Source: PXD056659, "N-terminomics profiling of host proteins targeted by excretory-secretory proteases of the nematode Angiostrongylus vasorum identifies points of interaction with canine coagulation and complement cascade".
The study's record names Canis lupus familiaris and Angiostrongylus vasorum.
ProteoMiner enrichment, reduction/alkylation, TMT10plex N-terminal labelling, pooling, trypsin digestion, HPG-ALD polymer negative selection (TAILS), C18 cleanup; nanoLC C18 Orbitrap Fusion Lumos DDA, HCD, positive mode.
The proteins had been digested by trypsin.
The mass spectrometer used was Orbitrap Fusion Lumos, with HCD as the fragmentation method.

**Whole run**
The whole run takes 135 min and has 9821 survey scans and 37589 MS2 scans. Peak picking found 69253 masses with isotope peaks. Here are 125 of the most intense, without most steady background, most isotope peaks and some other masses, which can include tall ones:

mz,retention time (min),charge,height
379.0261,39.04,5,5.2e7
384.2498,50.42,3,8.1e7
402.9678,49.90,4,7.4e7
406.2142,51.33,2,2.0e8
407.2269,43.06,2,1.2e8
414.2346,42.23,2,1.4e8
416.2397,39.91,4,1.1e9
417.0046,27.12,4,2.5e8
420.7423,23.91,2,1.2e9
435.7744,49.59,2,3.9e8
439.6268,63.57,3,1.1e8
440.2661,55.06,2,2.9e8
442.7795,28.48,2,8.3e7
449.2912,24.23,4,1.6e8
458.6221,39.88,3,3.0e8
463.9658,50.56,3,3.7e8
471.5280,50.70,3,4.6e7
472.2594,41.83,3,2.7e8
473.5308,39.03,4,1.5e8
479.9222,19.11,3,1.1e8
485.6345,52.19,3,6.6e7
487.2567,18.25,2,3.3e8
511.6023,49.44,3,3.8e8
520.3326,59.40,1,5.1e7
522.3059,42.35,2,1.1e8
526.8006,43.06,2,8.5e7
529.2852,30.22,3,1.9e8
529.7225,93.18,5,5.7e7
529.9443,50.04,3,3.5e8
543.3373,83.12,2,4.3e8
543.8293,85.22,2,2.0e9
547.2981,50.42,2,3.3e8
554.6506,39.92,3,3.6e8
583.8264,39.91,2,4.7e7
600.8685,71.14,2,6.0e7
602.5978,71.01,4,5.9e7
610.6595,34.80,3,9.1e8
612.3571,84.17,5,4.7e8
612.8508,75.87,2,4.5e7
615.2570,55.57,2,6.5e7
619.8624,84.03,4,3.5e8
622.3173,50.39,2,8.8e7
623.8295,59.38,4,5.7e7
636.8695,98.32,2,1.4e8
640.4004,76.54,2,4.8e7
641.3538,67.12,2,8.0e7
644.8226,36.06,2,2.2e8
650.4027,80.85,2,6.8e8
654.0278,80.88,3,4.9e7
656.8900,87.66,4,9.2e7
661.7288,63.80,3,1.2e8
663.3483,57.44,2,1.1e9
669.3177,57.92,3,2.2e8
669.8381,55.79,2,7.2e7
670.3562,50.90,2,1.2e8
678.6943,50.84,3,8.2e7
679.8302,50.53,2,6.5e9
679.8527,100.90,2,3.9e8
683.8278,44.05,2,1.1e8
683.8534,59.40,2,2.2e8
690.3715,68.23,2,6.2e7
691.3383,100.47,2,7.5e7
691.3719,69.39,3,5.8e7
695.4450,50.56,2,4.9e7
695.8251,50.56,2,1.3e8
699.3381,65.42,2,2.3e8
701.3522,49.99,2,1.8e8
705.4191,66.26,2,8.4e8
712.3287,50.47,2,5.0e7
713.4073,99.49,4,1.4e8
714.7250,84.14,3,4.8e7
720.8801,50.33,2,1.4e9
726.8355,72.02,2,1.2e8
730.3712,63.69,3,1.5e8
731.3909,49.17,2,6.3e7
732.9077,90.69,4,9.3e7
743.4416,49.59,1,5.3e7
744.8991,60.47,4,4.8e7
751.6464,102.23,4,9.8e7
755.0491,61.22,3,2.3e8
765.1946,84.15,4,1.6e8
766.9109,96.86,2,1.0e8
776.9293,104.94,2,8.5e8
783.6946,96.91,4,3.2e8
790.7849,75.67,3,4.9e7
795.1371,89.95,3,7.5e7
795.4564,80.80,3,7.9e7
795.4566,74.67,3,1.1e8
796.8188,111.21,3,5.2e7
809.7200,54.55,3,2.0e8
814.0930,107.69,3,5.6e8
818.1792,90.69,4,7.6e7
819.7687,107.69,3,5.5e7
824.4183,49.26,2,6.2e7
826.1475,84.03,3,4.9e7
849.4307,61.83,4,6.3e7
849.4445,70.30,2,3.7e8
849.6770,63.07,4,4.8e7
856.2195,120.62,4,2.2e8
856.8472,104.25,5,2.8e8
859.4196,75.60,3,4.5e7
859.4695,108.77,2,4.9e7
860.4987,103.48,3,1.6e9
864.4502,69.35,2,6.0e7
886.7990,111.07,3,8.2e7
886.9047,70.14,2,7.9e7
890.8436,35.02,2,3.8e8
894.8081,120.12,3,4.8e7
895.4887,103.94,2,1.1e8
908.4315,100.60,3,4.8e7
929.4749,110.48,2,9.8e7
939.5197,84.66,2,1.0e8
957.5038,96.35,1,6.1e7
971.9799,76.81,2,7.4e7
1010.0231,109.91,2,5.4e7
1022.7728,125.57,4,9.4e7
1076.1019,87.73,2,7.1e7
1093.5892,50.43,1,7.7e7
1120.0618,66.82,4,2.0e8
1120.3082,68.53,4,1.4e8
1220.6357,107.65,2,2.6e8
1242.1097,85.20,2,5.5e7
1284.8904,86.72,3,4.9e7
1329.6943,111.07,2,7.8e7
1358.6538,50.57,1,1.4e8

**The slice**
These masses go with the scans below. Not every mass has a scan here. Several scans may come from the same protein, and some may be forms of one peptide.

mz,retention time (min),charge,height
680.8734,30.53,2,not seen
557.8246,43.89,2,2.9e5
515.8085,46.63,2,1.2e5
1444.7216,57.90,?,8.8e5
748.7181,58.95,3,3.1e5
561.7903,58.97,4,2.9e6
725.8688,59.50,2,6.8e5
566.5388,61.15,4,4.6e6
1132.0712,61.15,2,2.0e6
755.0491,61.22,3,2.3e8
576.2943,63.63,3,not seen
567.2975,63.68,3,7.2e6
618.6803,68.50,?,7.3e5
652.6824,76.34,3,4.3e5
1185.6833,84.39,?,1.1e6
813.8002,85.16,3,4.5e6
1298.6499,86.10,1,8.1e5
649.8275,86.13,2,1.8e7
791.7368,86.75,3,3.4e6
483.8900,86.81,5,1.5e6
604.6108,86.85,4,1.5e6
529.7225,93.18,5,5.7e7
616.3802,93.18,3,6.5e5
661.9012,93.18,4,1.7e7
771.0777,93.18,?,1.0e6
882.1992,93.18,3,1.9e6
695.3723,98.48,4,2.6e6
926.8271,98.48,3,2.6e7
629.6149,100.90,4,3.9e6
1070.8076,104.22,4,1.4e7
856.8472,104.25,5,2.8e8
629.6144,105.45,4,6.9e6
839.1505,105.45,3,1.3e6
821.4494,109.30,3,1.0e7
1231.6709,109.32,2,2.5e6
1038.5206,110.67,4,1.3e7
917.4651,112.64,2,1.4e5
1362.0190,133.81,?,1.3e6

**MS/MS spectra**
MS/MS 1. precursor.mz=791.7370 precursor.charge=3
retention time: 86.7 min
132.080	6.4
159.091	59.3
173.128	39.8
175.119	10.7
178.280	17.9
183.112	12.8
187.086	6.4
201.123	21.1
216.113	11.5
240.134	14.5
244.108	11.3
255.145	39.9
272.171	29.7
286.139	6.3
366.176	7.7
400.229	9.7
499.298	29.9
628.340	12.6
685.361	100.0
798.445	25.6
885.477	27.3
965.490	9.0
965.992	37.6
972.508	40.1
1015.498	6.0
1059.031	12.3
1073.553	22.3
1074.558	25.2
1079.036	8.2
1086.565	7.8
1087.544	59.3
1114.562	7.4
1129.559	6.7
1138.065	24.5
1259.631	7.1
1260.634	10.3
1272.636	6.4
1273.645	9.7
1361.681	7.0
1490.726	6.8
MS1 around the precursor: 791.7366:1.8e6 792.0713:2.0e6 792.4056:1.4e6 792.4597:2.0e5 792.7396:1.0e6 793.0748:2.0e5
Fragment matches: 175.119 (y1 +R), 272.171 (y2 +P), 400.229 (y3 +Q), 499.298 (y4 +V), 628.340 (y5 +E), 685.361 (y6 +G), 798.445 (y7 +I), 885.477 (y8 +S), 972.508 (y9 +S), 1073.553 (y10 +T), 1259.631 (y11 +W), 965.490 (y17^2+), 201.123 (b2 +VT), 1114.562 (b10), 255.145 (y2-NH3), 183.112 (b2-H2O), 240.134 (b3-H2O), 173.128 (a2), 1086.565 (a10), 216.113 (GW-CO internal), 244.108 (GW internal), 286.139 (GEV internal), 159.091 (Imm-W), 1074.558 (y10 iso1), 1260.634 (y11 iso1)
Candidates:
* VTGWGNLRETWTSSIGEVQPR (very strong, 99%)

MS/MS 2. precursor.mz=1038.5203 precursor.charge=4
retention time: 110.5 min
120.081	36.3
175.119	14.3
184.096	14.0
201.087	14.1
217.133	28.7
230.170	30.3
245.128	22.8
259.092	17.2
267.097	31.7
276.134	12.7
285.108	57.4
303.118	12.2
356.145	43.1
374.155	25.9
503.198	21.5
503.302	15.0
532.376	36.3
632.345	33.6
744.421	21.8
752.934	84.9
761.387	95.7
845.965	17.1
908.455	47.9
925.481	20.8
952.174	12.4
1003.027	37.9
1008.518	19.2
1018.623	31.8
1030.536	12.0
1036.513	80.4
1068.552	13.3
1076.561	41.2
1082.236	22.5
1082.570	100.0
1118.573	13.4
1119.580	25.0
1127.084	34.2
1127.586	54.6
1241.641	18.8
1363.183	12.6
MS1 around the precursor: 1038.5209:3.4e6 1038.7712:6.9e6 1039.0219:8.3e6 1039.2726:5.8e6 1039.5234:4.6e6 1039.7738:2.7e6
Fragment matches: 175.119 (y1 +R), 532.376 (y2 +K[TMT6plex]), 1018.623 (y6), 752.934 (y10^2+), 845.965 (y12^2+ +AD), 1003.027 (y16^2+), 1076.561 (y17^2+ +F), 1127.084 (y18^2+ +T), 503.302 (b3 +[TMT6plex]-TTA), 632.345 (b4 +E), 761.387 (b5 +E), 908.455 (b6 +F), 1036.513 (b7 +Q), 744.421 (y10-NH3^2+), 1118.573 (y18-NH3^2+), 1008.518 (a7), 201.087 (AE internal), 217.133 (PF-CO internal), 245.128 (PF internal), 259.092 (EE internal), 276.134 (FQ internal), 120.081 (Imm-F), 230.170 (cleaved tag), 1127.586 (y18^2+ iso1)
Candidates:
* [TMT6plex]-TTAEEFQPFFNEK[Succinyl]TFGAGEADC[Carbamidomethyl]GLRPLFEK[TMT6plex]R (very weak, 35%)

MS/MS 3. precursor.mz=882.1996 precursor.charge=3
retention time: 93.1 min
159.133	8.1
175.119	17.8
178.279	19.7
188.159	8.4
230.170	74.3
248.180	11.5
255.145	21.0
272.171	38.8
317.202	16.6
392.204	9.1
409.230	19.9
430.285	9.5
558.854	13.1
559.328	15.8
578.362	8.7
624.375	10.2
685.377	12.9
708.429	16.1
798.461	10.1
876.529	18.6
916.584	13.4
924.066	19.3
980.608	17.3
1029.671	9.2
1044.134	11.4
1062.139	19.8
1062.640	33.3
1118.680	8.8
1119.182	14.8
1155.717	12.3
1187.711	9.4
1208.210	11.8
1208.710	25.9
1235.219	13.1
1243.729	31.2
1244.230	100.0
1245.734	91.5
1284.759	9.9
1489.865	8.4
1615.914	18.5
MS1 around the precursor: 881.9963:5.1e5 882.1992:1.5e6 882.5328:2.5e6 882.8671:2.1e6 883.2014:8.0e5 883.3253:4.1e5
Fragment matches: 175.119 (y1 +R), 272.171 (y2 +P), 409.230 (y3 +H), 685.377 (y5 +YI), 798.461 (y6 +I), 1155.717 (y7 +K[TMT6plex]), 578.362 (y7^2+), 1284.759 (y8 +E), 1615.914 (y11 +SML), 317.202 (b1 +[TMT6plex]-S), 430.285 (b2 +I), 559.328 (b3 +E), 916.584 (b4 +K[TMT6plex]), 1029.671 (b5 +I), 558.854 (b6^2+ +S), 624.375 (b7^2+ +M), 1489.865 (b9 +LE), 924.066 (b10^2+ +K[TMT6plex]), 980.608 (b11^2+ +I), 1062.139 (b12^2+ +Y), 1118.680 (b13^2+ +I), 255.145 (y2-NH3), 392.204 (y3-NH3), 876.529 (precursor-NH3^3+), 230.170 (cleaved tag), 1062.640 (b12^2+ iso1), 1119.182 (b13^2+ iso1)
Candidates:
* [TMT6plex]-SIEK[TMT6plex]ISMLEK[TMT6plex]IYIHPR (very strong, 99%)

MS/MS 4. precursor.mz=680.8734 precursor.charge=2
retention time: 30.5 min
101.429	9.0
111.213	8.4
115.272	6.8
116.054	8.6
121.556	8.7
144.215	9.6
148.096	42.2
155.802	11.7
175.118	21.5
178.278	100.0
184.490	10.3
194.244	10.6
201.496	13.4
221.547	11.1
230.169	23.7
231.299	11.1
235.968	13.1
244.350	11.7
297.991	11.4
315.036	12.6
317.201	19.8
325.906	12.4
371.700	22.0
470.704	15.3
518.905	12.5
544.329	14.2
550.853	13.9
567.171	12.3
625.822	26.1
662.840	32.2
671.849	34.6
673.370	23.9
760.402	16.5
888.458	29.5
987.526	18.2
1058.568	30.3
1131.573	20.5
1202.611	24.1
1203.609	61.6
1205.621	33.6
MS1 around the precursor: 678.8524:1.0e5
Fragment matches: 175.118 (y1 +R), 317.201 (b1 +[TMT6plex]-S), 544.329 (b3 +VQ), 673.370 (b4 +E), 760.402 (b5 +S), 888.458 (b6 +Q), 987.526 (b7 +V), 1058.568 (b8 +A), 230.169 (cleaved tag)
Candidates:
* [TMT6plex]-SVQESQVAQR (very strong, 99%)

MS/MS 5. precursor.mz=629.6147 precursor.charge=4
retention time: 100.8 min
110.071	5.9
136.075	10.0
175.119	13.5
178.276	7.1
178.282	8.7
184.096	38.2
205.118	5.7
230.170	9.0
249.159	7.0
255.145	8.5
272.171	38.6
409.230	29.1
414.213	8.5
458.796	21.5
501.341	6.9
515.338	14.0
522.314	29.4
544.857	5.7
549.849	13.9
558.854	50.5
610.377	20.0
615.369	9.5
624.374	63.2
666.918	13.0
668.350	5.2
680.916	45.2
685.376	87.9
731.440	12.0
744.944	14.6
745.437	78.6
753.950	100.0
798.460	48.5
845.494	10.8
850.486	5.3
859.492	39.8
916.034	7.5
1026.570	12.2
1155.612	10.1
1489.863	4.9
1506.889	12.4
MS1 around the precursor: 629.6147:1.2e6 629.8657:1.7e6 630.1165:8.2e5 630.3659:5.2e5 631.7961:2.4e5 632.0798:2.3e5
Against scan 3, the neutral mass is about 129.15 Da lighter. Shared peaks include scan 3's b6^2+, b7^2+, b9, y1, y2, y3, y5 and y6. Moved by the same mass, divided by the ion's charge: scan 3's b10^2+ to 859.492, b11^2+ to 916.034, y7 to 1026.570, y8 to 1155.612.
Fragment matches: 175.119 (y1 +R), 272.171 (y2 +P), 409.230 (y3 +H), 205.118 (y3^2+), 522.314 (y4 +I), 685.376 (y5 +Y), 798.460 (y6 +I), 1026.570 (y7 +K[Succinyl]), 1155.612 (y8 +E), 458.796 (b4^2+), 515.338 (b5^2+ +I), 558.854 (b6^2+ +S), 624.374 (b7^2+ +M), 680.916 (b8^2+ +L), 1489.863 (b9 +E), 745.437 (b9^2+), 859.492 (b10^2+ +K[Succinyl]), 916.034 (b11^2+ +I), 255.145 (y2-NH3), 668.350 (y5-NH3), 549.849 (b6-H2O^2+), 615.369 (b7-H2O^2+), 850.486 (b10-H2O^2+), 414.213 (YIH internal), 110.071 (Imm-H), 136.075 (Imm-Y), 230.170 (cleaved tag)
Candidates:
* [TMT6plex]-SIEK[TMT6plex]ISMLEK[Succinyl]IYIHPR (strong, 90%)

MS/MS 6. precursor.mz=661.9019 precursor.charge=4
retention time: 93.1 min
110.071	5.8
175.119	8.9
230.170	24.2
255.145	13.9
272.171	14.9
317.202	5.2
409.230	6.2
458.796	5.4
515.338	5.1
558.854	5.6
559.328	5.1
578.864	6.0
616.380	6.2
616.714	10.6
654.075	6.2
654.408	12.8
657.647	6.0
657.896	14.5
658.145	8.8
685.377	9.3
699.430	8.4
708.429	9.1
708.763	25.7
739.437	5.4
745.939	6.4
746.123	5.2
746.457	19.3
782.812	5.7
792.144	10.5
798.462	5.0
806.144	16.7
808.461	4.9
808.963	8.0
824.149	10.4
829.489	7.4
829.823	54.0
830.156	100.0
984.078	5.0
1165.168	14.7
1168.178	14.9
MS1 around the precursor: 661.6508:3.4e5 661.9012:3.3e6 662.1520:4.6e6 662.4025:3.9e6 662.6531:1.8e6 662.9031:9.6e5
Same neutral mass as scan 3, in a different charge state and at about the same time. Shared peaks include that scan's b1, b3, b6^2+, y1, y2, y3, y5 and y6.
Fragment matches: 175.119 (y1 +R), 272.171 (y2 +P), 409.230 (y3 +H), 685.377 (y5 +YI), 798.462 (y6 +I), 699.430 (y9^2+ +LEK[TMT6plex]), 808.461 (y11^2+ +SM), 317.202 (b1 +[TMT6plex]-S), 559.328 (b3 +IE), 458.796 (b4^2+ +K[TMT6plex]), 515.338 (b5^2+ +I), 558.854 (b6^2+ +S), 616.380 (b10^3+), 654.075 (b11^3+ +I), 708.429 (b12^3+ +Y), 746.123 (b13^3+ +I), 255.145 (y2-NH3), 657.647 (precursor-NH3^4+), 110.071 (Imm-H), 230.170 (cleaved tag), 616.714 (b10^3+ iso1), 654.408 (b11^3+ iso1), 657.896 (precursor-NH3^4+ iso1), 658.145 (precursor-NH3^4+ iso2), 808.963 (y11^2+ iso1)
Candidates:
* [TMT6plex]-SIEK[TMT6plex]ISMLEK[TMT6plex]IYIHPR (very strong, 99%)

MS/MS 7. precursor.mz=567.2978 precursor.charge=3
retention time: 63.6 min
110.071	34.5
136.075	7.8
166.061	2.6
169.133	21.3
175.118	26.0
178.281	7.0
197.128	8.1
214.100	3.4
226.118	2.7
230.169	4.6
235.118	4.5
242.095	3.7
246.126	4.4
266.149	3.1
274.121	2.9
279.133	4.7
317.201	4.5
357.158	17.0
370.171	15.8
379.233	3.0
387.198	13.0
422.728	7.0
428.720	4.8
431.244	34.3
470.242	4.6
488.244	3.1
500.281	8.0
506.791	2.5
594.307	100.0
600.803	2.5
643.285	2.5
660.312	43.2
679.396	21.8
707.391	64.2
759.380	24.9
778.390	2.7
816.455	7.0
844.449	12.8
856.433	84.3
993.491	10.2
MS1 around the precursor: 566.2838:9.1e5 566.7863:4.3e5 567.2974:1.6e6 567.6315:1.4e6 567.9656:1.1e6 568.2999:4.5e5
Fragment matches: 175.118 (y1 +R), 387.198 (y3 +PD), 500.281 (y4 +L), 660.312 (y5 +C[Carbamidomethyl]), 759.380 (y6 +V), 856.433 (y7 +P), 428.720 (y7^2+), 993.491 (y8 +H), 317.201 (b1 +[TMT6plex]-S), 431.244 (b2 +N), 594.307 (b3 +Y), 707.391 (b4 +I), 844.449 (b5 +H), 422.728 (b5^2+), 600.803 (b8^2+ +PVC[Carbamidomethyl]), 370.171 (y3-NH3), 643.285 (y5-NH3), 488.244 (y8-H2O^2+), 679.396 (a4), 816.455 (a5), 169.133 (PV-CO internal), 197.128 (PV internal), 235.118 (HP internal), 246.126 (C[Carbamidomethyl]L-CO internal), 274.121 (C[Carbamidomethyl]L internal), 357.158 (PVC[Carbamidomethyl] internal), 470.242 (PVC[Carbamidomethyl]L internal), 110.071 (Imm-H), 136.075 (Imm-Y), 230.169 (cleaved tag)
Candidates:
* [TMT6plex]-SNYIHPVC[Carbamidomethyl]LPDR (very strong, 99%)

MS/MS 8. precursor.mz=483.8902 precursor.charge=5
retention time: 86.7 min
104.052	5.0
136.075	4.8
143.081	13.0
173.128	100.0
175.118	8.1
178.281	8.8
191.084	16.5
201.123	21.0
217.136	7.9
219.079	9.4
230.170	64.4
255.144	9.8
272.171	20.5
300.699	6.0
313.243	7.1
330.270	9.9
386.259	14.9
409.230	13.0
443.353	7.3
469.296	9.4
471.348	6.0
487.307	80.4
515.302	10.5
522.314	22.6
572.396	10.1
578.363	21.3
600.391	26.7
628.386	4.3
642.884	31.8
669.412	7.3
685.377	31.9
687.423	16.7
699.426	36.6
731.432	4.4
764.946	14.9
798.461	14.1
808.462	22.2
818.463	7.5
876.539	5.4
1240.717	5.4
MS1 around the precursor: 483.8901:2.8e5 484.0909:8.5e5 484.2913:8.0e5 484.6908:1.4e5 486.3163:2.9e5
Compared with scan 3, this peptide measures about 229.16 Da lighter. Recurring here: that scan's y1, y2, y3, y5, y6 and y7^2+. Shifted by that mass: scan 3's b2 to 201.123, b4 to 687.423.
Fragment matches: 175.118 (y1 +R), 272.171 (y2 +P), 409.230 (y3 +H), 522.314 (y4 +I), 685.377 (y5 +Y), 798.461 (y6 +I), 578.363 (y7^2+ +K[TMT6plex]), 642.884 (y8^2+ +E), 699.426 (y9^2+ +L), 764.946 (y10^2+ +M), 808.462 (y11^2+ +S), 201.123 (b2 +SI), 687.423 (b4 +EK[TMT6plex]), 255.144 (y2-NH3), 669.412 (b4-H2O), 173.128 (a2), 191.084 (SM-CO internal), 219.079 (SM internal), 443.353 (K[TMT6plex]I-CO internal), 469.296 (EK[TMT6plex]-H2O internal), 471.348 (K[TMT6plex]I internal), 487.307 (EK[TMT6plex] internal), 600.391 (IEK[TMT6plex] internal), 731.432 (MLEK[TMT6plex] internal), 104.052 (Imm-M), 136.075 (Imm-Y), 230.170 (cleaved tag)
Candidates:
* SIEK[TMT6plex]ISMLEK[TMT6plex]IYIHPR (very strong, 99%)

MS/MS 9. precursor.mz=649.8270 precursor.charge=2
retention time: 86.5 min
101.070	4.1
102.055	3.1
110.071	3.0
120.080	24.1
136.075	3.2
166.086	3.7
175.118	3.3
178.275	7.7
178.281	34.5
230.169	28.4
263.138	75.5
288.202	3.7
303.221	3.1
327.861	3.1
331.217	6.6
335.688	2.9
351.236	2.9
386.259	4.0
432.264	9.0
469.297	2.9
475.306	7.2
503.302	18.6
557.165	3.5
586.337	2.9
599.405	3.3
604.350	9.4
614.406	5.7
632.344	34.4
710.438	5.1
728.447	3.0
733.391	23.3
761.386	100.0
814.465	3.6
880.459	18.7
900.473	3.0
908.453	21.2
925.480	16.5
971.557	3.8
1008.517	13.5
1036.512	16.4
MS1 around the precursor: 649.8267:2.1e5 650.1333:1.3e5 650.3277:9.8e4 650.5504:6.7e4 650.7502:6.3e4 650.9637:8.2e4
Fragment matches: 166.086 (y1 +F), 263.138 (y2 +P), 331.217 (b1 +[TMT6plex]-T), 432.264 (b2 +T), 503.302 (b3 +A), 632.344 (b4 +E), 761.386 (b5 +E), 908.453 (b6 +F), 1036.512 (b7 +Q), 303.221 (a1), 475.306 (a3), 604.350 (a4), 733.391 (a5), 880.459 (a6), 1008.517 (a7), 101.070 (Imm-Q), 102.055 (Imm-E), 120.080 (Imm-F), 230.169 (cleaved tag)
Candidates:
* [TMT6plex]-TTAEEFQPF (very strong, 99%)

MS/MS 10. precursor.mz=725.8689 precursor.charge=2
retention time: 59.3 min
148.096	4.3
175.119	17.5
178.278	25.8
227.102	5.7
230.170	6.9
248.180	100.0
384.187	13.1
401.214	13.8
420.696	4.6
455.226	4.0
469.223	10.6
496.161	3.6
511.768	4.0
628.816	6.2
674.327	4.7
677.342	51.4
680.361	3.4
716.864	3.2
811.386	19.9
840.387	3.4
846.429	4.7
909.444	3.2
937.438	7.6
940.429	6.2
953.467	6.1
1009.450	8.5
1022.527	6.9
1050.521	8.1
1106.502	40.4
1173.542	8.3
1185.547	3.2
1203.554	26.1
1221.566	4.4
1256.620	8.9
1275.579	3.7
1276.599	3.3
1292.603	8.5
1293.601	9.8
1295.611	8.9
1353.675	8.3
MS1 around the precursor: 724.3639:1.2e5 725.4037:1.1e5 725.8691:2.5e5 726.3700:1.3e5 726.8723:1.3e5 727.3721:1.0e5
Fragment matches: 175.119 (y1 +R), 401.214 (y3 +PE), 674.327 (y5 +C[Carbamidomethyl]I), 811.386 (y6 +H), 940.429 (y7 +E), 937.438 (b6), 469.223 (b6^2+), 1050.521 (b7 +I), 384.187 (y3-NH3), 1009.450 (y8-H2O), 1106.502 (y9-H2O), 909.444 (a6), 1022.527 (a7), 716.864 (precursor-H2O^2+), 230.170 (cleaved tag)
Candidates:
* [TMT6plex]-PPSEHC[Carbamidomethyl]IPER (very strong, 99%)

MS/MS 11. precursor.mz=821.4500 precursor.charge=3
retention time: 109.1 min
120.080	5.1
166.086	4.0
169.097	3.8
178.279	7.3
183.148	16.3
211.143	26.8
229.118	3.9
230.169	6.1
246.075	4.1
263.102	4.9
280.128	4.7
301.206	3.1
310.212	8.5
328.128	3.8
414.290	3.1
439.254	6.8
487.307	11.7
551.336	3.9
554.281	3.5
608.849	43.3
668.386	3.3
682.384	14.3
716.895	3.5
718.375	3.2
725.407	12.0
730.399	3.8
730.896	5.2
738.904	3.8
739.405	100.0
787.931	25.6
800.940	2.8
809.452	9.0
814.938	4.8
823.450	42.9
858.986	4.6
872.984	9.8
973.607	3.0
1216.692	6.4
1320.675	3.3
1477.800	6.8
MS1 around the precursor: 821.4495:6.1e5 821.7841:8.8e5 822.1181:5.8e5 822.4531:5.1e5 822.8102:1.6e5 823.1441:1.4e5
Fragment matches: 166.086 (y1 +F), 280.128 (y2 +N), 718.375 (y6), 301.206 (b1 +[TMT6plex]-A), 414.290 (b2 +L), 973.607 (b5 +SK[TMT6plex]D), 487.307 (b5^2+), 551.336 (b6^2+ +Q), 1216.692 (b7 +D), 608.849 (b7^2+), 682.384 (b8^2+ +F), 1477.800 (b9 +N), 739.405 (b9^2+), 787.931 (b10^2+ +P), 823.450 (b11^2+ +A), 872.984 (b12^2+ +V), 263.102 (y2-NH3), 730.399 (b9-H2O^2+), 730.896 (b9-NH3^2+), 814.938 (b11-NH3^2+), 169.097 (PA internal), 183.148 (PL-CO internal), 211.143 (PL internal), 229.118 (VE internal), 310.212 (VPL internal), 439.254 (PLVE internal), 120.080 (Imm-F), 230.169 (cleaved tag)
Candidates:
* [TMT6plex]-ALSK[TMT6plex]DQDFNPAVPLVENF (very strong, 99%)

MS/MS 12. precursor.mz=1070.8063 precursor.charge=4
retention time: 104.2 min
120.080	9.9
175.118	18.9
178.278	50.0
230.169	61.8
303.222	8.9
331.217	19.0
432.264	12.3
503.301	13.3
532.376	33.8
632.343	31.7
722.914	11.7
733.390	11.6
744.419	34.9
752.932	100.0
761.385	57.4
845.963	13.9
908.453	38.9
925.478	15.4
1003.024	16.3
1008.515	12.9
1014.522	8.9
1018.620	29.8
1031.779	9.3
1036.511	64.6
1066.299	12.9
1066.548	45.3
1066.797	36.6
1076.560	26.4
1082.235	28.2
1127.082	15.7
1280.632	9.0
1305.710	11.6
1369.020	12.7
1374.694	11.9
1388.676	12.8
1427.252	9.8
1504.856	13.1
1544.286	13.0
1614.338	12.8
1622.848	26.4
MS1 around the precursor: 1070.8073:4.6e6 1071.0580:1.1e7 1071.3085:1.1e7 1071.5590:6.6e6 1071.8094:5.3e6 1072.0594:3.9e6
Against scan 9, this peptide measures about 2981.56 Da heavier. The peaks in common include scan 9's b1, b2, b3, b4, b5, b6 and b7.
Fragment matches: 175.118 (y1 +R), 532.376 (y2 +K[TMT6plex]), 1018.620 (y6), 1504.856 (y10), 752.932 (y10^2+), 845.963 (y12^2+ +AD), 1003.024 (y16^2+), 1076.560 (y17^2+ +F), 1127.082 (y18^2+ +T), 1305.710 (y19^2+ +K[TMT6plex]), 1427.252 (y21^2+ +NE), 1622.848 (y24^2+ +PFF), 1082.235 (y24^3+), 331.217 (b1 +[TMT6plex]-T), 432.264 (b2 +T), 503.301 (b3 +A), 632.343 (b4 +E), 761.385 (b5 +E), 908.453 (b6 +F), 1036.511 (b7 +Q), 1280.632 (b9 +PF), 1014.522 (b13^2+), 1388.676 (b21^2+), 744.419 (y10-NH3^2+), 1614.338 (y24-NH3^2+), 303.222 (a1), 733.390 (a5), 1008.515 (a7), 1066.299 (precursor-H2O^4+), 1066.548 (precursor-NH3^4+), 120.080 (Imm-F), 230.169 (cleaved tag), 1066.797 (precursor-NH3^4+ iso1)
Candidates:
* [TMT6plex]-TTAEEFQPFFNEK[TMT6plex]TFGAGEADC[Carbamidomethyl]GLRPLFEK[TMT6plex]R (very strong, 99%)

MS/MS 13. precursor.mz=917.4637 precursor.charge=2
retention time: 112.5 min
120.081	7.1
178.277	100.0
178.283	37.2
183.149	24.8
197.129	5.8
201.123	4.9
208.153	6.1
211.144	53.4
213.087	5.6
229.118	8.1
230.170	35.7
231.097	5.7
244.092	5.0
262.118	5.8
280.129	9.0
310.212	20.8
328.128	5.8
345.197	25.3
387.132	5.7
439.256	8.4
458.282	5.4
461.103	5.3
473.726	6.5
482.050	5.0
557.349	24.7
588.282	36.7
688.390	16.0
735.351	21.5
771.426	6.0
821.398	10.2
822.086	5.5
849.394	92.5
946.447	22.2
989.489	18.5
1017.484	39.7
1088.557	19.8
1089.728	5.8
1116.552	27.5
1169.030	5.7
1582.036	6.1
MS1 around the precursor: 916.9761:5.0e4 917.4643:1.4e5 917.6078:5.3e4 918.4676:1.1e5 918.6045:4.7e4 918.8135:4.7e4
Compared with scan 11, this peptide measures about 628.42 Da lighter. The peaks in common include scan 11's y2. Moved by the same mass: that scan's b5 to 345.197 (b1 here), b7 to 588.282 (b3 here), b9 to 849.394 (b5 here).
Fragment matches: 280.129 (y2 +NF), 345.197 (b1 +[TMT6plex]-D), 588.282 (b3 +QD), 735.351 (b4 +F), 849.394 (b5 +N), 946.447 (b6 +P), 1017.484 (b7 +A), 1116.552 (b8 +V), 262.118 (y2-H2O), 821.398 (a5), 989.489 (a7), 1088.557 (a8), 310.212 (VPL internal), 439.256 (PLVE internal), 120.081 (Imm-F), 230.170 (cleaved tag)
Candidates:
* [TMT6plex]-DQDFNPAVPLVENF (very strong, 99%)

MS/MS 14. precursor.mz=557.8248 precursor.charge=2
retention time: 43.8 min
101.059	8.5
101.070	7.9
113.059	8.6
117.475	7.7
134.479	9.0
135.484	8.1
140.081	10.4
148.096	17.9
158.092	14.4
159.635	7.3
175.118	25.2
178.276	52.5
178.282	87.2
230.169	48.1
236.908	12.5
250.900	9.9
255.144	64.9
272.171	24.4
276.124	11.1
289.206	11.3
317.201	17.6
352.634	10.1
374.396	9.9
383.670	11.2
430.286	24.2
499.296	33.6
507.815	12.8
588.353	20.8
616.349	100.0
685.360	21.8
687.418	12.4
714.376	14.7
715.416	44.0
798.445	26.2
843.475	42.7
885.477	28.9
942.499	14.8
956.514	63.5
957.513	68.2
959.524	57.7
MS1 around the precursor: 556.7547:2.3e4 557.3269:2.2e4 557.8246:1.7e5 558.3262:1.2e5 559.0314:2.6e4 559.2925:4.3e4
Compared with scan 1, this peptide measures about 1258.55 Da lighter. Shared peaks include that scan's y1, y2, y4, y6 and y7.
Fragment matches: 175.118 (y1 +R), 272.171 (y2 +P), 499.296 (y4 +VQ), 685.360 (y6 +GE), 798.445 (y7 +I), 317.201 (b1 +[TMT6plex]-S), 430.286 (b2 +I), 616.349 (b4 +GE), 715.416 (b5 +V), 843.475 (b6 +Q), 158.092 (y1-NH3), 255.144 (y2-NH3), 289.206 (a1), 588.353 (a4), 687.418 (a5), 101.070 (Imm-Q), 230.169 (cleaved tag)
Candidates:
* [TMT6plex]-SIGEVQPR (very strong, 99%)

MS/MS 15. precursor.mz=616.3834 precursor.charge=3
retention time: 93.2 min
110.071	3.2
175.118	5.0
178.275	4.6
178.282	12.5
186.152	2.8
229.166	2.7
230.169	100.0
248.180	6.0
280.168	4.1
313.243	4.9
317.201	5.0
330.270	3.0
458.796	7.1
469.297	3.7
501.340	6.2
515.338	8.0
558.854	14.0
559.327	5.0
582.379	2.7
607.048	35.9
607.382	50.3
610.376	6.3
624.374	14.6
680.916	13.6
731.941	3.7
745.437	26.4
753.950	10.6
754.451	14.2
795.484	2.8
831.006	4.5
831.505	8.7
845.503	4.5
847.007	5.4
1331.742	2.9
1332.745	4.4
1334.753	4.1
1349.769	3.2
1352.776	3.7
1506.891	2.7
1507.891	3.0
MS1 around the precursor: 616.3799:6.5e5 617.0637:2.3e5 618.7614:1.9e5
Against scan 3, the neutral mass is about 797.45 Da lighter. Recurring here: scan 3's b1, b3, b6^2+ and b7^2+.
Fragment matches: 317.201 (b1 +[TMT6plex]-S), 559.327 (b3 +IE), 458.796 (b4^2+ +K[TMT6plex]), 515.338 (b5^2+ +I), 558.854 (b6^2+ +S), 624.374 (b7^2+ +M), 680.916 (b8^2+ +L), 469.297 (y2-H2O), 582.379 (y3-H2O), 610.376 (precursor-H2O^3+), 230.169 (cleaved tag)
Candidates:
* [TMT6plex]-SIEK[TMT6plex]ISMLE[Dehydrated]K[TMT6plex] (strong, 90%)

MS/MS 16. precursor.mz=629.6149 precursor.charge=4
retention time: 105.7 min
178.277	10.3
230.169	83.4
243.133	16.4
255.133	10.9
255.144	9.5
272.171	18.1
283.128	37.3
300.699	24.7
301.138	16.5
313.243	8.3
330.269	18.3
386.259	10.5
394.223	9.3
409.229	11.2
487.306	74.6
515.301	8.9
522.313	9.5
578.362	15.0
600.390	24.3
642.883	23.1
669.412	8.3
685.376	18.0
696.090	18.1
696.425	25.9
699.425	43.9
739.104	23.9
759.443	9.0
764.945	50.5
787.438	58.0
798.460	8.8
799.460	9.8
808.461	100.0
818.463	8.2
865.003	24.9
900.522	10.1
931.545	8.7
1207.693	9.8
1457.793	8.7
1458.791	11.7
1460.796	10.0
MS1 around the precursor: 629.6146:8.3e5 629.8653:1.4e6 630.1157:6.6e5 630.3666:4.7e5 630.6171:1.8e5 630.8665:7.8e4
The same precursor as scan 5, but 5 min later. A modification may sit on another residue here, which would move the fragments between the two sites. Recurring here: that scan's y2, y3, y4, y5 and y6.
Fragment matches: 272.171 (y2 +PR), 409.229 (y3 +H), 522.313 (y4 +I), 685.376 (y5 +Y), 798.460 (y6 +I), 578.362 (y7^2+ +K[TMT6plex]), 642.883 (y8^2+ +E), 699.425 (y9^2+ +L), 764.945 (y10^2+ +M), 808.461 (y11^2+ +S), 865.003 (y12^2+ +I), 787.438 (b4), 394.223 (b4^2+), 900.522 (b5 +I), 255.144 (y2-NH3), 799.460 (y11-H2O^2+), 759.443 (a4), 243.133 (IE internal), 487.306 (EK[TMT6plex] internal), 600.390 (LEK[TMT6plex] internal), 230.169 (cleaved tag)
Candidates:
* [TMT6plex]-SIEK[Succinyl]ISMLEK[TMT6plex]IYIHPR (strong, 85%)

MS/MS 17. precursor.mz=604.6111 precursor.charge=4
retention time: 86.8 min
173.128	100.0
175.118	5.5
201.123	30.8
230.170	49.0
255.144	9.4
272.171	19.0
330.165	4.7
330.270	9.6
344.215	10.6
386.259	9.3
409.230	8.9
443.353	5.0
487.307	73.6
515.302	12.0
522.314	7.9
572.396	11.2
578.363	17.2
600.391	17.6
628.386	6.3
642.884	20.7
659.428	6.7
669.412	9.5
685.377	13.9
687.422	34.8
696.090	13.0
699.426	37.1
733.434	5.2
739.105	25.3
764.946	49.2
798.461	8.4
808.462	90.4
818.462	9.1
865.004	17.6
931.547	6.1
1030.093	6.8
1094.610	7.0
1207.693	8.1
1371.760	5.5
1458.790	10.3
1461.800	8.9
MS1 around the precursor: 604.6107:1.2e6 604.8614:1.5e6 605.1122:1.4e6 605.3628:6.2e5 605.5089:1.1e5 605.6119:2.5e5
The same neutral mass as scan 8, in a different charge state and at about the same time. Recurring here: scan 8's y4, y5, y6, y7^2+, y8^2+, y9^2+, y10^2+ and y11^2+.
Fragment matches: 175.118 (y1 +R), 272.171 (y2 +P), 409.230 (y3 +H), 522.314 (y4 +I), 685.377 (y5 +Y), 798.461 (y6 +I), 578.363 (y7^2+ +K[TMT6plex]), 642.884 (y8^2+ +E), 699.426 (y9^2+ +L), 764.946 (y10^2+ +M), 808.462 (y11^2+ +S), 865.004 (y12^2+ +I), 696.090 (y13^3+ +K[TMT6plex]), 739.105 (y14^3+ +E), 201.123 (b2 +SI), 330.165 (b3 +E), 687.422 (b4 +K[TMT6plex]), 344.215 (b4^2+), 255.144 (y2-NH3), 669.412 (b4-H2O), 173.128 (a2), 659.428 (a4), 487.307 (EK[TMT6plex] internal), 600.391 (IEK[TMT6plex] internal), 230.170 (cleaved tag)
Candidates:
* SIEK[TMT6plex]ISMLEK[TMT6plex]IYIHPR (very strong, 99%)

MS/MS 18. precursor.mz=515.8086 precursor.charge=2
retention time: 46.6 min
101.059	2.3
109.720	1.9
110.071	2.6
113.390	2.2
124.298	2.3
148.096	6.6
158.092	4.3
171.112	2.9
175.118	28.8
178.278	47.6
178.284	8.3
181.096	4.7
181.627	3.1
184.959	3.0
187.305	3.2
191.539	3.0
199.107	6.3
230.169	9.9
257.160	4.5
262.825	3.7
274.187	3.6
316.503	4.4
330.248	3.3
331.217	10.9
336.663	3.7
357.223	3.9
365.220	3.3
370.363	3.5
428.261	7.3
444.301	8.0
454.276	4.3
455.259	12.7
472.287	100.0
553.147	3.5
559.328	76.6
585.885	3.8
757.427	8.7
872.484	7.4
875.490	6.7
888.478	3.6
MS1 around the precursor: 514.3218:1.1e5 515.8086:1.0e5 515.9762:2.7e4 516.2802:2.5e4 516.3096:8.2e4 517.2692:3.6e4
Fragment matches: 175.118 (y1 +R), 274.187 (y2 +V), 472.287 (y4 +PT), 331.217 (b1 +[TMT6plex]-T), 444.301 (b2 +I), 559.328 (b3 +D), 757.427 (b5 +PT), 158.092 (y1-NH3), 257.160 (y2-NH3), 357.223 (y3-H2O), 454.276 (y4-H2O), 455.259 (y4-NH3), 171.112 (PT-CO internal), 181.096 (PT-H2O internal), 199.107 (PT internal), 230.169 (cleaved tag)
Candidates:
* [TMT6plex]-TIDPTVR (very strong, 98%)

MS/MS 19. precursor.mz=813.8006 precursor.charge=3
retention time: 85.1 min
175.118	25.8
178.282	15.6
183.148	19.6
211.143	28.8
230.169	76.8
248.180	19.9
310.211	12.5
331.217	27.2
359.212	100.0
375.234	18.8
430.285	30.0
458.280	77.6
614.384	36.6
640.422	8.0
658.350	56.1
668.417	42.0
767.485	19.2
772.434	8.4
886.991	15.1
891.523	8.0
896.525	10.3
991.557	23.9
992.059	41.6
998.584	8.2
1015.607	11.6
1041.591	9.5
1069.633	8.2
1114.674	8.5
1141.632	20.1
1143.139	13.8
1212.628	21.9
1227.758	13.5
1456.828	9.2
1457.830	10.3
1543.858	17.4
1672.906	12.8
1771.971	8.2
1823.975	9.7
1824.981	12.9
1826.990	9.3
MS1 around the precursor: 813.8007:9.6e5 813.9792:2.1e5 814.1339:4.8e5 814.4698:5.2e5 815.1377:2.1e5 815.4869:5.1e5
Fragment matches: 175.118 (y1 +R), 375.234 (y3 +SL), 1456.828 (y12), 1543.858 (y13 +S), 772.434 (y13^2+), 1672.906 (y14 +E), 1771.971 (y15 +V), 991.557 (y17^2+ +PL), 359.212 (b1 +[TMT6plex]-E), 458.280 (b2 +V), 668.417 (b4 +PL), 767.485 (b5 +V), 896.525 (b6 +E), 331.217 (a1), 430.285 (a2), 640.422 (a4), 183.148 (PL-CO internal), 211.143 (PL internal), 310.211 (VPL internal), 230.169 (cleaved tag), 992.059 (y17^2+ iso1), 1457.830 (y12 iso1)
Candidates:
* [TMT6plex]-EVPLVESGEDLVK[TMT6plex]PGGSLR (weak, 40%)

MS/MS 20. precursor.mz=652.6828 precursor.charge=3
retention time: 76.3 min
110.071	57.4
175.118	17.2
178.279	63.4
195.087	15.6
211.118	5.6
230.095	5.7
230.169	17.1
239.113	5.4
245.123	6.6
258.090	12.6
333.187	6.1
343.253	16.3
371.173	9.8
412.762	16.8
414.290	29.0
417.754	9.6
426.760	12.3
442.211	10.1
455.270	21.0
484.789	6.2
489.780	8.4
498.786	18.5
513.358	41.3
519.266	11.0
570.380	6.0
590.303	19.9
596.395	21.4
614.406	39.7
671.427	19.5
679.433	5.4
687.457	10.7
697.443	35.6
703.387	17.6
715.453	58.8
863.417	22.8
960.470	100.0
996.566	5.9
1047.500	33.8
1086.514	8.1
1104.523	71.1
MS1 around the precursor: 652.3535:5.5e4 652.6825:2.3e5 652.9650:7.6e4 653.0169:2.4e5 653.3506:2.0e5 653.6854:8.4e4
Fragment matches: 175.118 (y1 +R), 333.187 (y3 +AS), 519.266 (y4 +W), 590.303 (y5 +A), 703.387 (y6 +L), 863.417 (y7 +C[Carbamidomethyl]), 960.470 (y8 +P), 1047.500 (y9 +S), 1104.523 (y10 +G), 343.253 (b1 +[TMT6plex]-L), 414.290 (b2 +A), 513.358 (b3 +V), 614.406 (b4 +T), 715.453 (b5 +T), 426.760 (b6^2+ +H), 455.270 (b7^2+ +G), 996.566 (b8 +S), 498.786 (b8^2+), 245.123 (y2-NH3), 1086.514 (y10-H2O), 596.395 (b4-H2O), 697.443 (b5-H2O), 417.754 (b6-H2O^2+), 489.780 (b8-H2O^2+), 687.457 (a5), 195.087 (HG internal), 211.118 (TH-CO internal), 230.095 (PC[Carbamidomethyl]-CO internal), 239.113 (TH internal), 258.090 (PC[Carbamidomethyl] internal), 371.173 (PC[Carbamidomethyl]L internal), 442.211 (PC[Carbamidomethyl]LA internal), 110.071 (Imm-H), 230.169 (cleaved tag)
Candidates:
* [TMT6plex]-LAVTTHGSPC[Carbamidomethyl]LAWASR (very strong, 99%)

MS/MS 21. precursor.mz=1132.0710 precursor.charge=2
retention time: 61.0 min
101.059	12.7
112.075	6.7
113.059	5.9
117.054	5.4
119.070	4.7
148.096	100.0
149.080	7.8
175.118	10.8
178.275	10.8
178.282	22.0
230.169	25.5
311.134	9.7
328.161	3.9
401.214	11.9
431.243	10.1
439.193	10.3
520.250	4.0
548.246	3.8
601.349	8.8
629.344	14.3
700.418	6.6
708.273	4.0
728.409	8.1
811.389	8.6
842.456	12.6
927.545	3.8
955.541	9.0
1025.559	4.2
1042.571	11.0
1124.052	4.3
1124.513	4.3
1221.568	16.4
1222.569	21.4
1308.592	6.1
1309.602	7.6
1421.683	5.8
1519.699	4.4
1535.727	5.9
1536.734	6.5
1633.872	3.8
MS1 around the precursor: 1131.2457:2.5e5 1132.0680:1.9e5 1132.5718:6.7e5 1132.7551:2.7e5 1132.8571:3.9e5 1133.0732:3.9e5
Against scan 10, the neutral mass is about 812.40 Da heavier. Shared peaks include that scan's y1, y3 and y6.
Fragment matches: 175.118 (y1 +R), 401.214 (y3 +PE), 811.389 (y6 +HC[Carbamidomethyl]I), 1124.513 (y9 +PSE), 1221.568 (y10 +P), 1308.592 (y11 +S), 1421.683 (y12 +L), 1535.727 (y13 +N), 431.243 (b3 +[TMT6plex]-SGG), 629.344 (b5 +PT), 728.409 (b6 +V), 842.456 (b7 +N), 955.541 (b8 +L), 1042.571 (b9 +S), 601.349 (a5), 700.418 (a6), 927.545 (a8), 548.246 (PPSEH internal), 708.273 (PPSEHC[Carbamidomethyl] internal), 230.169 (cleaved tag), 1222.569 (y10 iso1), 1309.602 (y11 iso1), 1536.734 (y13 iso1)
Candidates:
* [TMT6plex]-SGGPTVNLSPPSEHC[Carbamidomethyl]IPER (very strong, 99%)

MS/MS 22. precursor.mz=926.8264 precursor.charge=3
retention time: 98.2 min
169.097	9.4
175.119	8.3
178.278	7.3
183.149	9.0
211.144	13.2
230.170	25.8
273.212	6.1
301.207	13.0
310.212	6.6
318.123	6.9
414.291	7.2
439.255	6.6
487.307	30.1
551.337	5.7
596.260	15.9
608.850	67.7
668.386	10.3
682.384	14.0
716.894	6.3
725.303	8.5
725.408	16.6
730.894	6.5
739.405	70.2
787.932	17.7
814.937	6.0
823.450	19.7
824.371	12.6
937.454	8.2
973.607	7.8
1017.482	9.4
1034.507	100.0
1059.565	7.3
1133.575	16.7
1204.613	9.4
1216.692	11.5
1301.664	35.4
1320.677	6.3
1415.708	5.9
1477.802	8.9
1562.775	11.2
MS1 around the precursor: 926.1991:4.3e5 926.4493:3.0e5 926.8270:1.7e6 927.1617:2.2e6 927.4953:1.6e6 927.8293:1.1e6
Against scan 11, the neutral mass is about 316.13 Da heavier. Shared peaks include scan 11's b6^2+, b7, b7^2+, b8^2+, b9, b9^2+, b10^2+ and b11^2+. Moved by the same mass: that scan's y2 to 596.260 (y4 here), y6 to 1034.507 (y8 here).
Fragment matches: 175.119 (y1 +R), 596.260 (y4 +NFC[Carbamidomethyl]), 725.303 (y5 +E), 824.371 (y6 +V), 937.454 (y7 +L), 1034.507 (y8 +P), 1133.575 (y9 +V), 1204.613 (y10 +A), 1301.664 (y11 +P), 1415.708 (y12 +N), 1562.775 (y13 +F), 301.207 (b1 +[TMT6plex]-A), 414.291 (b2 +L), 973.607 (b5 +SK[TMT6plex]D), 487.307 (b5^2+), 551.337 (b6^2+ +Q), 1216.692 (b7 +D), 608.850 (b7^2+), 682.384 (b8^2+ +F), 1477.802 (b9 +N), 739.405 (b9^2+), 787.932 (b10^2+ +P), 823.450 (b11^2+ +A), 318.123 (y2-NH3), 1017.482 (y8-NH3), 730.894 (b9-NH3^2+), 814.937 (b11-NH3^2+), 273.212 (a1), 169.097 (PA internal), 183.149 (PL-CO internal), 211.144 (PL internal), 310.212 (VPL internal), 439.255 (PLVE internal), 230.170 (cleaved tag)
Candidates:
* [TMT6plex]-ALSK[TMT6plex]DQDFNPAVPLVENFC[Carbamidomethyl]R (very strong, 99%)

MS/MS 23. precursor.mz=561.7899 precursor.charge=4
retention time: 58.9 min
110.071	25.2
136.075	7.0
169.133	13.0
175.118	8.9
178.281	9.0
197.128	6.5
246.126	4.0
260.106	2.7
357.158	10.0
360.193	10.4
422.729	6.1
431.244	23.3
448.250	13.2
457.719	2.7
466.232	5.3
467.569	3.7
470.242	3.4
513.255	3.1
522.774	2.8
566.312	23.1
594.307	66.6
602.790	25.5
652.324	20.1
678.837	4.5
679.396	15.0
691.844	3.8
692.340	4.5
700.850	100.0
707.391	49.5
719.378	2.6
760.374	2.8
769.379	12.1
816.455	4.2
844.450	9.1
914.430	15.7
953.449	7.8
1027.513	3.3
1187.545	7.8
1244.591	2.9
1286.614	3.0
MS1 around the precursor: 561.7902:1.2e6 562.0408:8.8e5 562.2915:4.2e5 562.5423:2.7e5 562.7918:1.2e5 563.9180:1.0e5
Relative to scan 7, the neutral mass is about 544.26 Da heavier. Recurring here: that scan's b2, b3, b4, b5, b5^2+ and y1. Moved by the same mass, divided by the ion's charge: that scan's y7^2+ to 700.850 (y12^2+ here).
Fragment matches: 175.118 (y1 +R), 448.250 (y4 +TAT), 719.378 (y6 +RD), 360.193 (y6^2+), 466.232 (y8^2+ +PD), 522.774 (y9^2+ +L), 602.790 (y10^2+ +C[Carbamidomethyl]), 652.324 (y11^2+ +V), 700.850 (y12^2+ +P), 467.569 (y12^3+), 769.379 (y13^2+ +H), 513.255 (y13^3+), 431.244 (b2 +[TMT6plex]-SN), 594.307 (b3 +Y), 707.391 (b4 +I), 844.450 (b5 +H), 422.729 (b5^2+), 914.430 (y8-NH3), 457.719 (y8-NH3^2+), 1027.513 (y9-NH3), 1187.545 (y10-NH3), 1286.614 (y11-NH3), 691.844 (y12-H2O^2+), 692.340 (y12-NH3^2+), 760.374 (y13-H2O^2+), 566.312 (a3), 679.396 (a4), 816.455 (a5), 169.133 (PV-CO internal), 197.128 (PV internal), 260.106 (VC[Carbamidomethyl] internal), 357.158 (PVC[Carbamidomethyl] internal), 470.242 (PVC[Carbamidomethyl]L internal), 110.071 (Imm-H), 136.075 (Imm-Y)
Candidates:
* [TMT6plex]-SNYIHPVC[Carbamidomethyl]LPDRDTATR (very strong, 99%)

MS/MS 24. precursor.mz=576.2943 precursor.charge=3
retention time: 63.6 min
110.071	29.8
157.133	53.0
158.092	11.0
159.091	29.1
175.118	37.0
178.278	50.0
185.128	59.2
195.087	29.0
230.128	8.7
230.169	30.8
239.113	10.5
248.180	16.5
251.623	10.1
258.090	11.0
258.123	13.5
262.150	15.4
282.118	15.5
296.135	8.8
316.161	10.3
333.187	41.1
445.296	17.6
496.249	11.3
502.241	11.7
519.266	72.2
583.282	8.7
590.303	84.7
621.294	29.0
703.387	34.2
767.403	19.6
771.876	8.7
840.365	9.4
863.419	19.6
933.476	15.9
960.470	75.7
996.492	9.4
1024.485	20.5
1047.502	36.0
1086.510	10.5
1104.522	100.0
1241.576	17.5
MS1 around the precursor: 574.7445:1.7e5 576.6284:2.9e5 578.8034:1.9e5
Compared with scan 20, this peptide measures about 229.17 Da lighter. The peaks in common include that scan's y3, y4, y5, y6, y7, y8, y9 and y10. Shifted by that mass: that scan's b2 to 185.128, b8 to 767.403.
Fragment matches: 175.118 (y1 +R), 262.150 (y2 +S), 333.187 (y3 +A), 519.266 (y4 +W), 590.303 (y5 +A), 703.387 (y6 +L), 863.419 (y7 +C[Carbamidomethyl]), 960.470 (y8 +P), 1047.502 (y9 +S), 1104.522 (y10 +G), 1241.576 (y11 +H), 621.294 (y11^2+), 771.876 (y14^2+ +VTT), 185.128 (b2 +LA), 767.403 (b8), 1024.485 (b10 +PC[Carbamidomethyl]), 158.092 (y1-NH3), 316.161 (y3-NH3), 502.241 (y4-NH3), 251.623 (y4-NH3^2+), 1086.510 (y10-H2O), 157.133 (a2), 996.492 (a10), 195.087 (HG internal), 230.128 (AW-CO internal), 239.113 (TH internal), 258.090 (PC[Carbamidomethyl] internal), 258.123 (AW internal), 282.118 (HGS internal), 296.135 (THG internal), 110.071 (Imm-H), 159.091 (Imm-W)
Candidates:
* LAVTTHGSPC[Carbamidomethyl]LAWASR (very strong, 99%)

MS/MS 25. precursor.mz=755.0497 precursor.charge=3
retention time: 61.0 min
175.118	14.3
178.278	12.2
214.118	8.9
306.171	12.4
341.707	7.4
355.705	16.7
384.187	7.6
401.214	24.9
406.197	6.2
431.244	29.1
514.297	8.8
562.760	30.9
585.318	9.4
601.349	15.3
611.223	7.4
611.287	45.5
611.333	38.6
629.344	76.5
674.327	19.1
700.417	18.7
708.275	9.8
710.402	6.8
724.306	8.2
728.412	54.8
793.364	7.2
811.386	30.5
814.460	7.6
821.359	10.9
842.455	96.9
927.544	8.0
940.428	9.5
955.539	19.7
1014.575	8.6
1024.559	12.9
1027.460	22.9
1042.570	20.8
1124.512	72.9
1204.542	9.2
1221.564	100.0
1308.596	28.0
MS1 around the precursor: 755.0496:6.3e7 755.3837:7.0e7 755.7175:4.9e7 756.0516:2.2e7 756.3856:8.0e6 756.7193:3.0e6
Same neutral mass as scan 21, at another charge and at about the same time. The peaks in common include that scan's b8, b9, y1, y3, y6, y9, y10 and y11.
Fragment matches: 175.118 (y1 +R), 401.214 (y3 +PE), 514.297 (y4 +I), 674.327 (y5 +C[Carbamidomethyl]), 811.386 (y6 +H), 406.197 (y6^2+), 940.428 (y7 +E), 1027.460 (y8 +S), 1124.512 (y9 +P), 562.760 (y9^2+), 1221.564 (y10 +P), 611.287 (y10^2+), 1308.596 (y11 +S), 431.244 (b3 +[TMT6plex]-SGG), 629.344 (b5 +PT), 728.412 (b6 +V), 842.455 (b7 +N), 955.539 (b8 +L), 1042.570 (b9 +S), 384.187 (y3-NH3), 1204.542 (y10-NH3), 611.333 (b5-H2O), 710.402 (b6-H2O), 1024.559 (b9-H2O), 601.349 (a5), 700.417 (a6), 814.460 (a7), 927.544 (a8), 1014.575 (a9), 214.118 (VN internal), 611.223 (PSEHC[Carbamidomethyl] internal), 708.275 (PPSEHC[Carbamidomethyl] internal), 724.306 (PSEHC[Carbamidomethyl]I internal)
Candidates:
* [TMT6plex]-SGGPTVNLSPPSEHC[Carbamidomethyl]IPER (very strong, 99%)

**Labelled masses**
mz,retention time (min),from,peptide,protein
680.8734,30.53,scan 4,[TMT6plex]-SVQESQVAQR,APOC3
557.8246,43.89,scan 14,[TMT6plex]-SIGEVQPR,Prothrombin (A0A8C0PX10)
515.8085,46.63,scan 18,[TMT6plex]-TIDPTVR,Prothrombin (A0A8C0PX10)
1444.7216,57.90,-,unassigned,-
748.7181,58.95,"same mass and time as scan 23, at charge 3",[TMT6plex]-SNYIHPVC[Carbamidomethyl]LPDRDTATR,Prothrombin (A0A8C0PX10)
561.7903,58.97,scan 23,[TMT6plex]-SNYIHPVC[Carbamidomethyl]LPDRDTATR,Prothrombin (A0A8C0PX10)
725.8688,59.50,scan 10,[TMT6plex]-PPSEHC[Carbamidomethyl]IPER,Prothrombin (A0A8C0PX10)
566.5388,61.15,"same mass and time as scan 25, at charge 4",[TMT6plex]-SGGPTVNLSPPSEHC[Carbamidomethyl]IPER,Prothrombin (A0A8C0PX10)
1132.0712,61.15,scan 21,[TMT6plex]-SGGPTVNLSPPSEHC[Carbamidomethyl]IPER,Prothrombin (A0A8C0PX10)
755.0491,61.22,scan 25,[TMT6plex]-SGGPTVNLSPPSEHC[Carbamidomethyl]IPER,Prothrombin (A0A8C0PX10)
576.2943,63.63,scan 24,LAVTTHGSPC[Carbamidomethyl]LAWASR,Prothrombin (A0A8C0PX10)
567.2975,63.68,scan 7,[TMT6plex]-SNYIHPVC[Carbamidomethyl]LPDR,Prothrombin (A0A8C0PX10)
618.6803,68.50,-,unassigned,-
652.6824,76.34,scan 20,[TMT6plex]-LAVTTHGSPC[Carbamidomethyl]LAWASR,Prothrombin (A0A8C0PX10)
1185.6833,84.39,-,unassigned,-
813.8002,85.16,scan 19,[TMT6plex]-EVPLVESGEDLVK[TMT6plex]PGGSLR (only a guess),-
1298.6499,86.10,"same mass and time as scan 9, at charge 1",[TMT6plex]-TTAEEFQPF,Prothrombin (A0A8C0PX10)
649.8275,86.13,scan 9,[TMT6plex]-TTAEEFQPF,Prothrombin (A0A8C0PX10)
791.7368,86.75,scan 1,VTGWGNLRETWTSSIGEVQPR,Prothrombin (A0A8C0PX10)
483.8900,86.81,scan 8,SIEK[TMT6plex]ISMLEK[TMT6plex]IYIHPR,Prothrombin (A0A8C0PX10)
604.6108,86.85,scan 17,SIEK[TMT6plex]ISMLEK[TMT6plex]IYIHPR,Prothrombin (A0A8C0PX10)
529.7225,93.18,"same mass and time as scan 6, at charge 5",[TMT6plex]-SIEK[TMT6plex]ISMLEK[TMT6plex]IYIHPR,Prothrombin (A0A8C0PX10)
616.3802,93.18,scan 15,[TMT6plex]-SIEK[TMT6plex]ISMLE[Dehydrated]K[TMT6plex],Prothrombin (A0A8C0PX10)
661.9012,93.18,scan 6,[TMT6plex]-SIEK[TMT6plex]ISMLEK[TMT6plex]IYIHPR,Prothrombin (A0A8C0PX10)
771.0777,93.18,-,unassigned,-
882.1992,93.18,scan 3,[TMT6plex]-SIEK[TMT6plex]ISMLEK[TMT6plex]IYIHPR,Prothrombin (A0A8C0PX10)
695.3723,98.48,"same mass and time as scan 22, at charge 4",[TMT6plex]-ALSK[TMT6plex]DQDFNPAVPLVENFC[Carbamidomethyl]R,Prothrombin (A0A8C0PX10)
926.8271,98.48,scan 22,[TMT6plex]-ALSK[TMT6plex]DQDFNPAVPLVENFC[Carbamidomethyl]R,Prothrombin (A0A8C0PX10)
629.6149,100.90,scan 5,[TMT6plex]-SIEK[TMT6plex]ISMLEK[Succinyl]IYIHPR,Prothrombin (A0A8C0PX10)
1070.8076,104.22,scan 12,[TMT6plex]-TTAEEFQPFFNEK[TMT6plex]TFGAGEADC[Carbamidomethyl]GLRPLFEK[TMT6plex]R,Prothrombin (A0A8C0PX10)
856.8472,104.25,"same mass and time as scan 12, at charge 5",[TMT6plex]-TTAEEFQPFFNEK[TMT6plex]TFGAGEADC[Carbamidomethyl]GLRPLFEK[TMT6plex]R,Prothrombin (A0A8C0PX10)
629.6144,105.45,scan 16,[TMT6plex]-SIEK[Succinyl]ISMLEK[TMT6plex]IYIHPR,Prothrombin (A0A8C0PX10)
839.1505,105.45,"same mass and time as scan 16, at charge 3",[TMT6plex]-SIEK[Succinyl]ISMLEK[TMT6plex]IYIHPR,Prothrombin (A0A8C0PX10)
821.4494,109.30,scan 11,[TMT6plex]-ALSK[TMT6plex]DQDFNPAVPLVENF,Prothrombin (A0A8C0PX10)
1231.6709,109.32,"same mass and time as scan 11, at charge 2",[TMT6plex]-ALSK[TMT6plex]DQDFNPAVPLVENF,Prothrombin (A0A8C0PX10)
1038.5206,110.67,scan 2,[TMT6plex]-TTAEEFQPFFNEK[Succinyl]TFGAGEADC[Carbamidomethyl]GLRPLFEK[TMT6plex]R (only a guess),"Prothrombin (A0A8C0PX10), if the peptide is right"
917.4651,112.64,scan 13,[TMT6plex]-DQDFNPAVPLVENF,Prothrombin (A0A8C0PX10)
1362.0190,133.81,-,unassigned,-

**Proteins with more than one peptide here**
- Scans 1, 3, 5, 6, 7, 8, 9, 10, 11, 12, 13, 14, 15, 16, 17, 18, 20, 21, 22, 23, 24 and 25: 15 peptides of Prothrombin (F2, A0A8C0PX10, Canis lupus). These scans cover residues 170-176, 199-217, 225-240, 244-263, 314-344, 436-451, 474-490 and 500-520 of its 621 residues. Scan 2 may belong here too.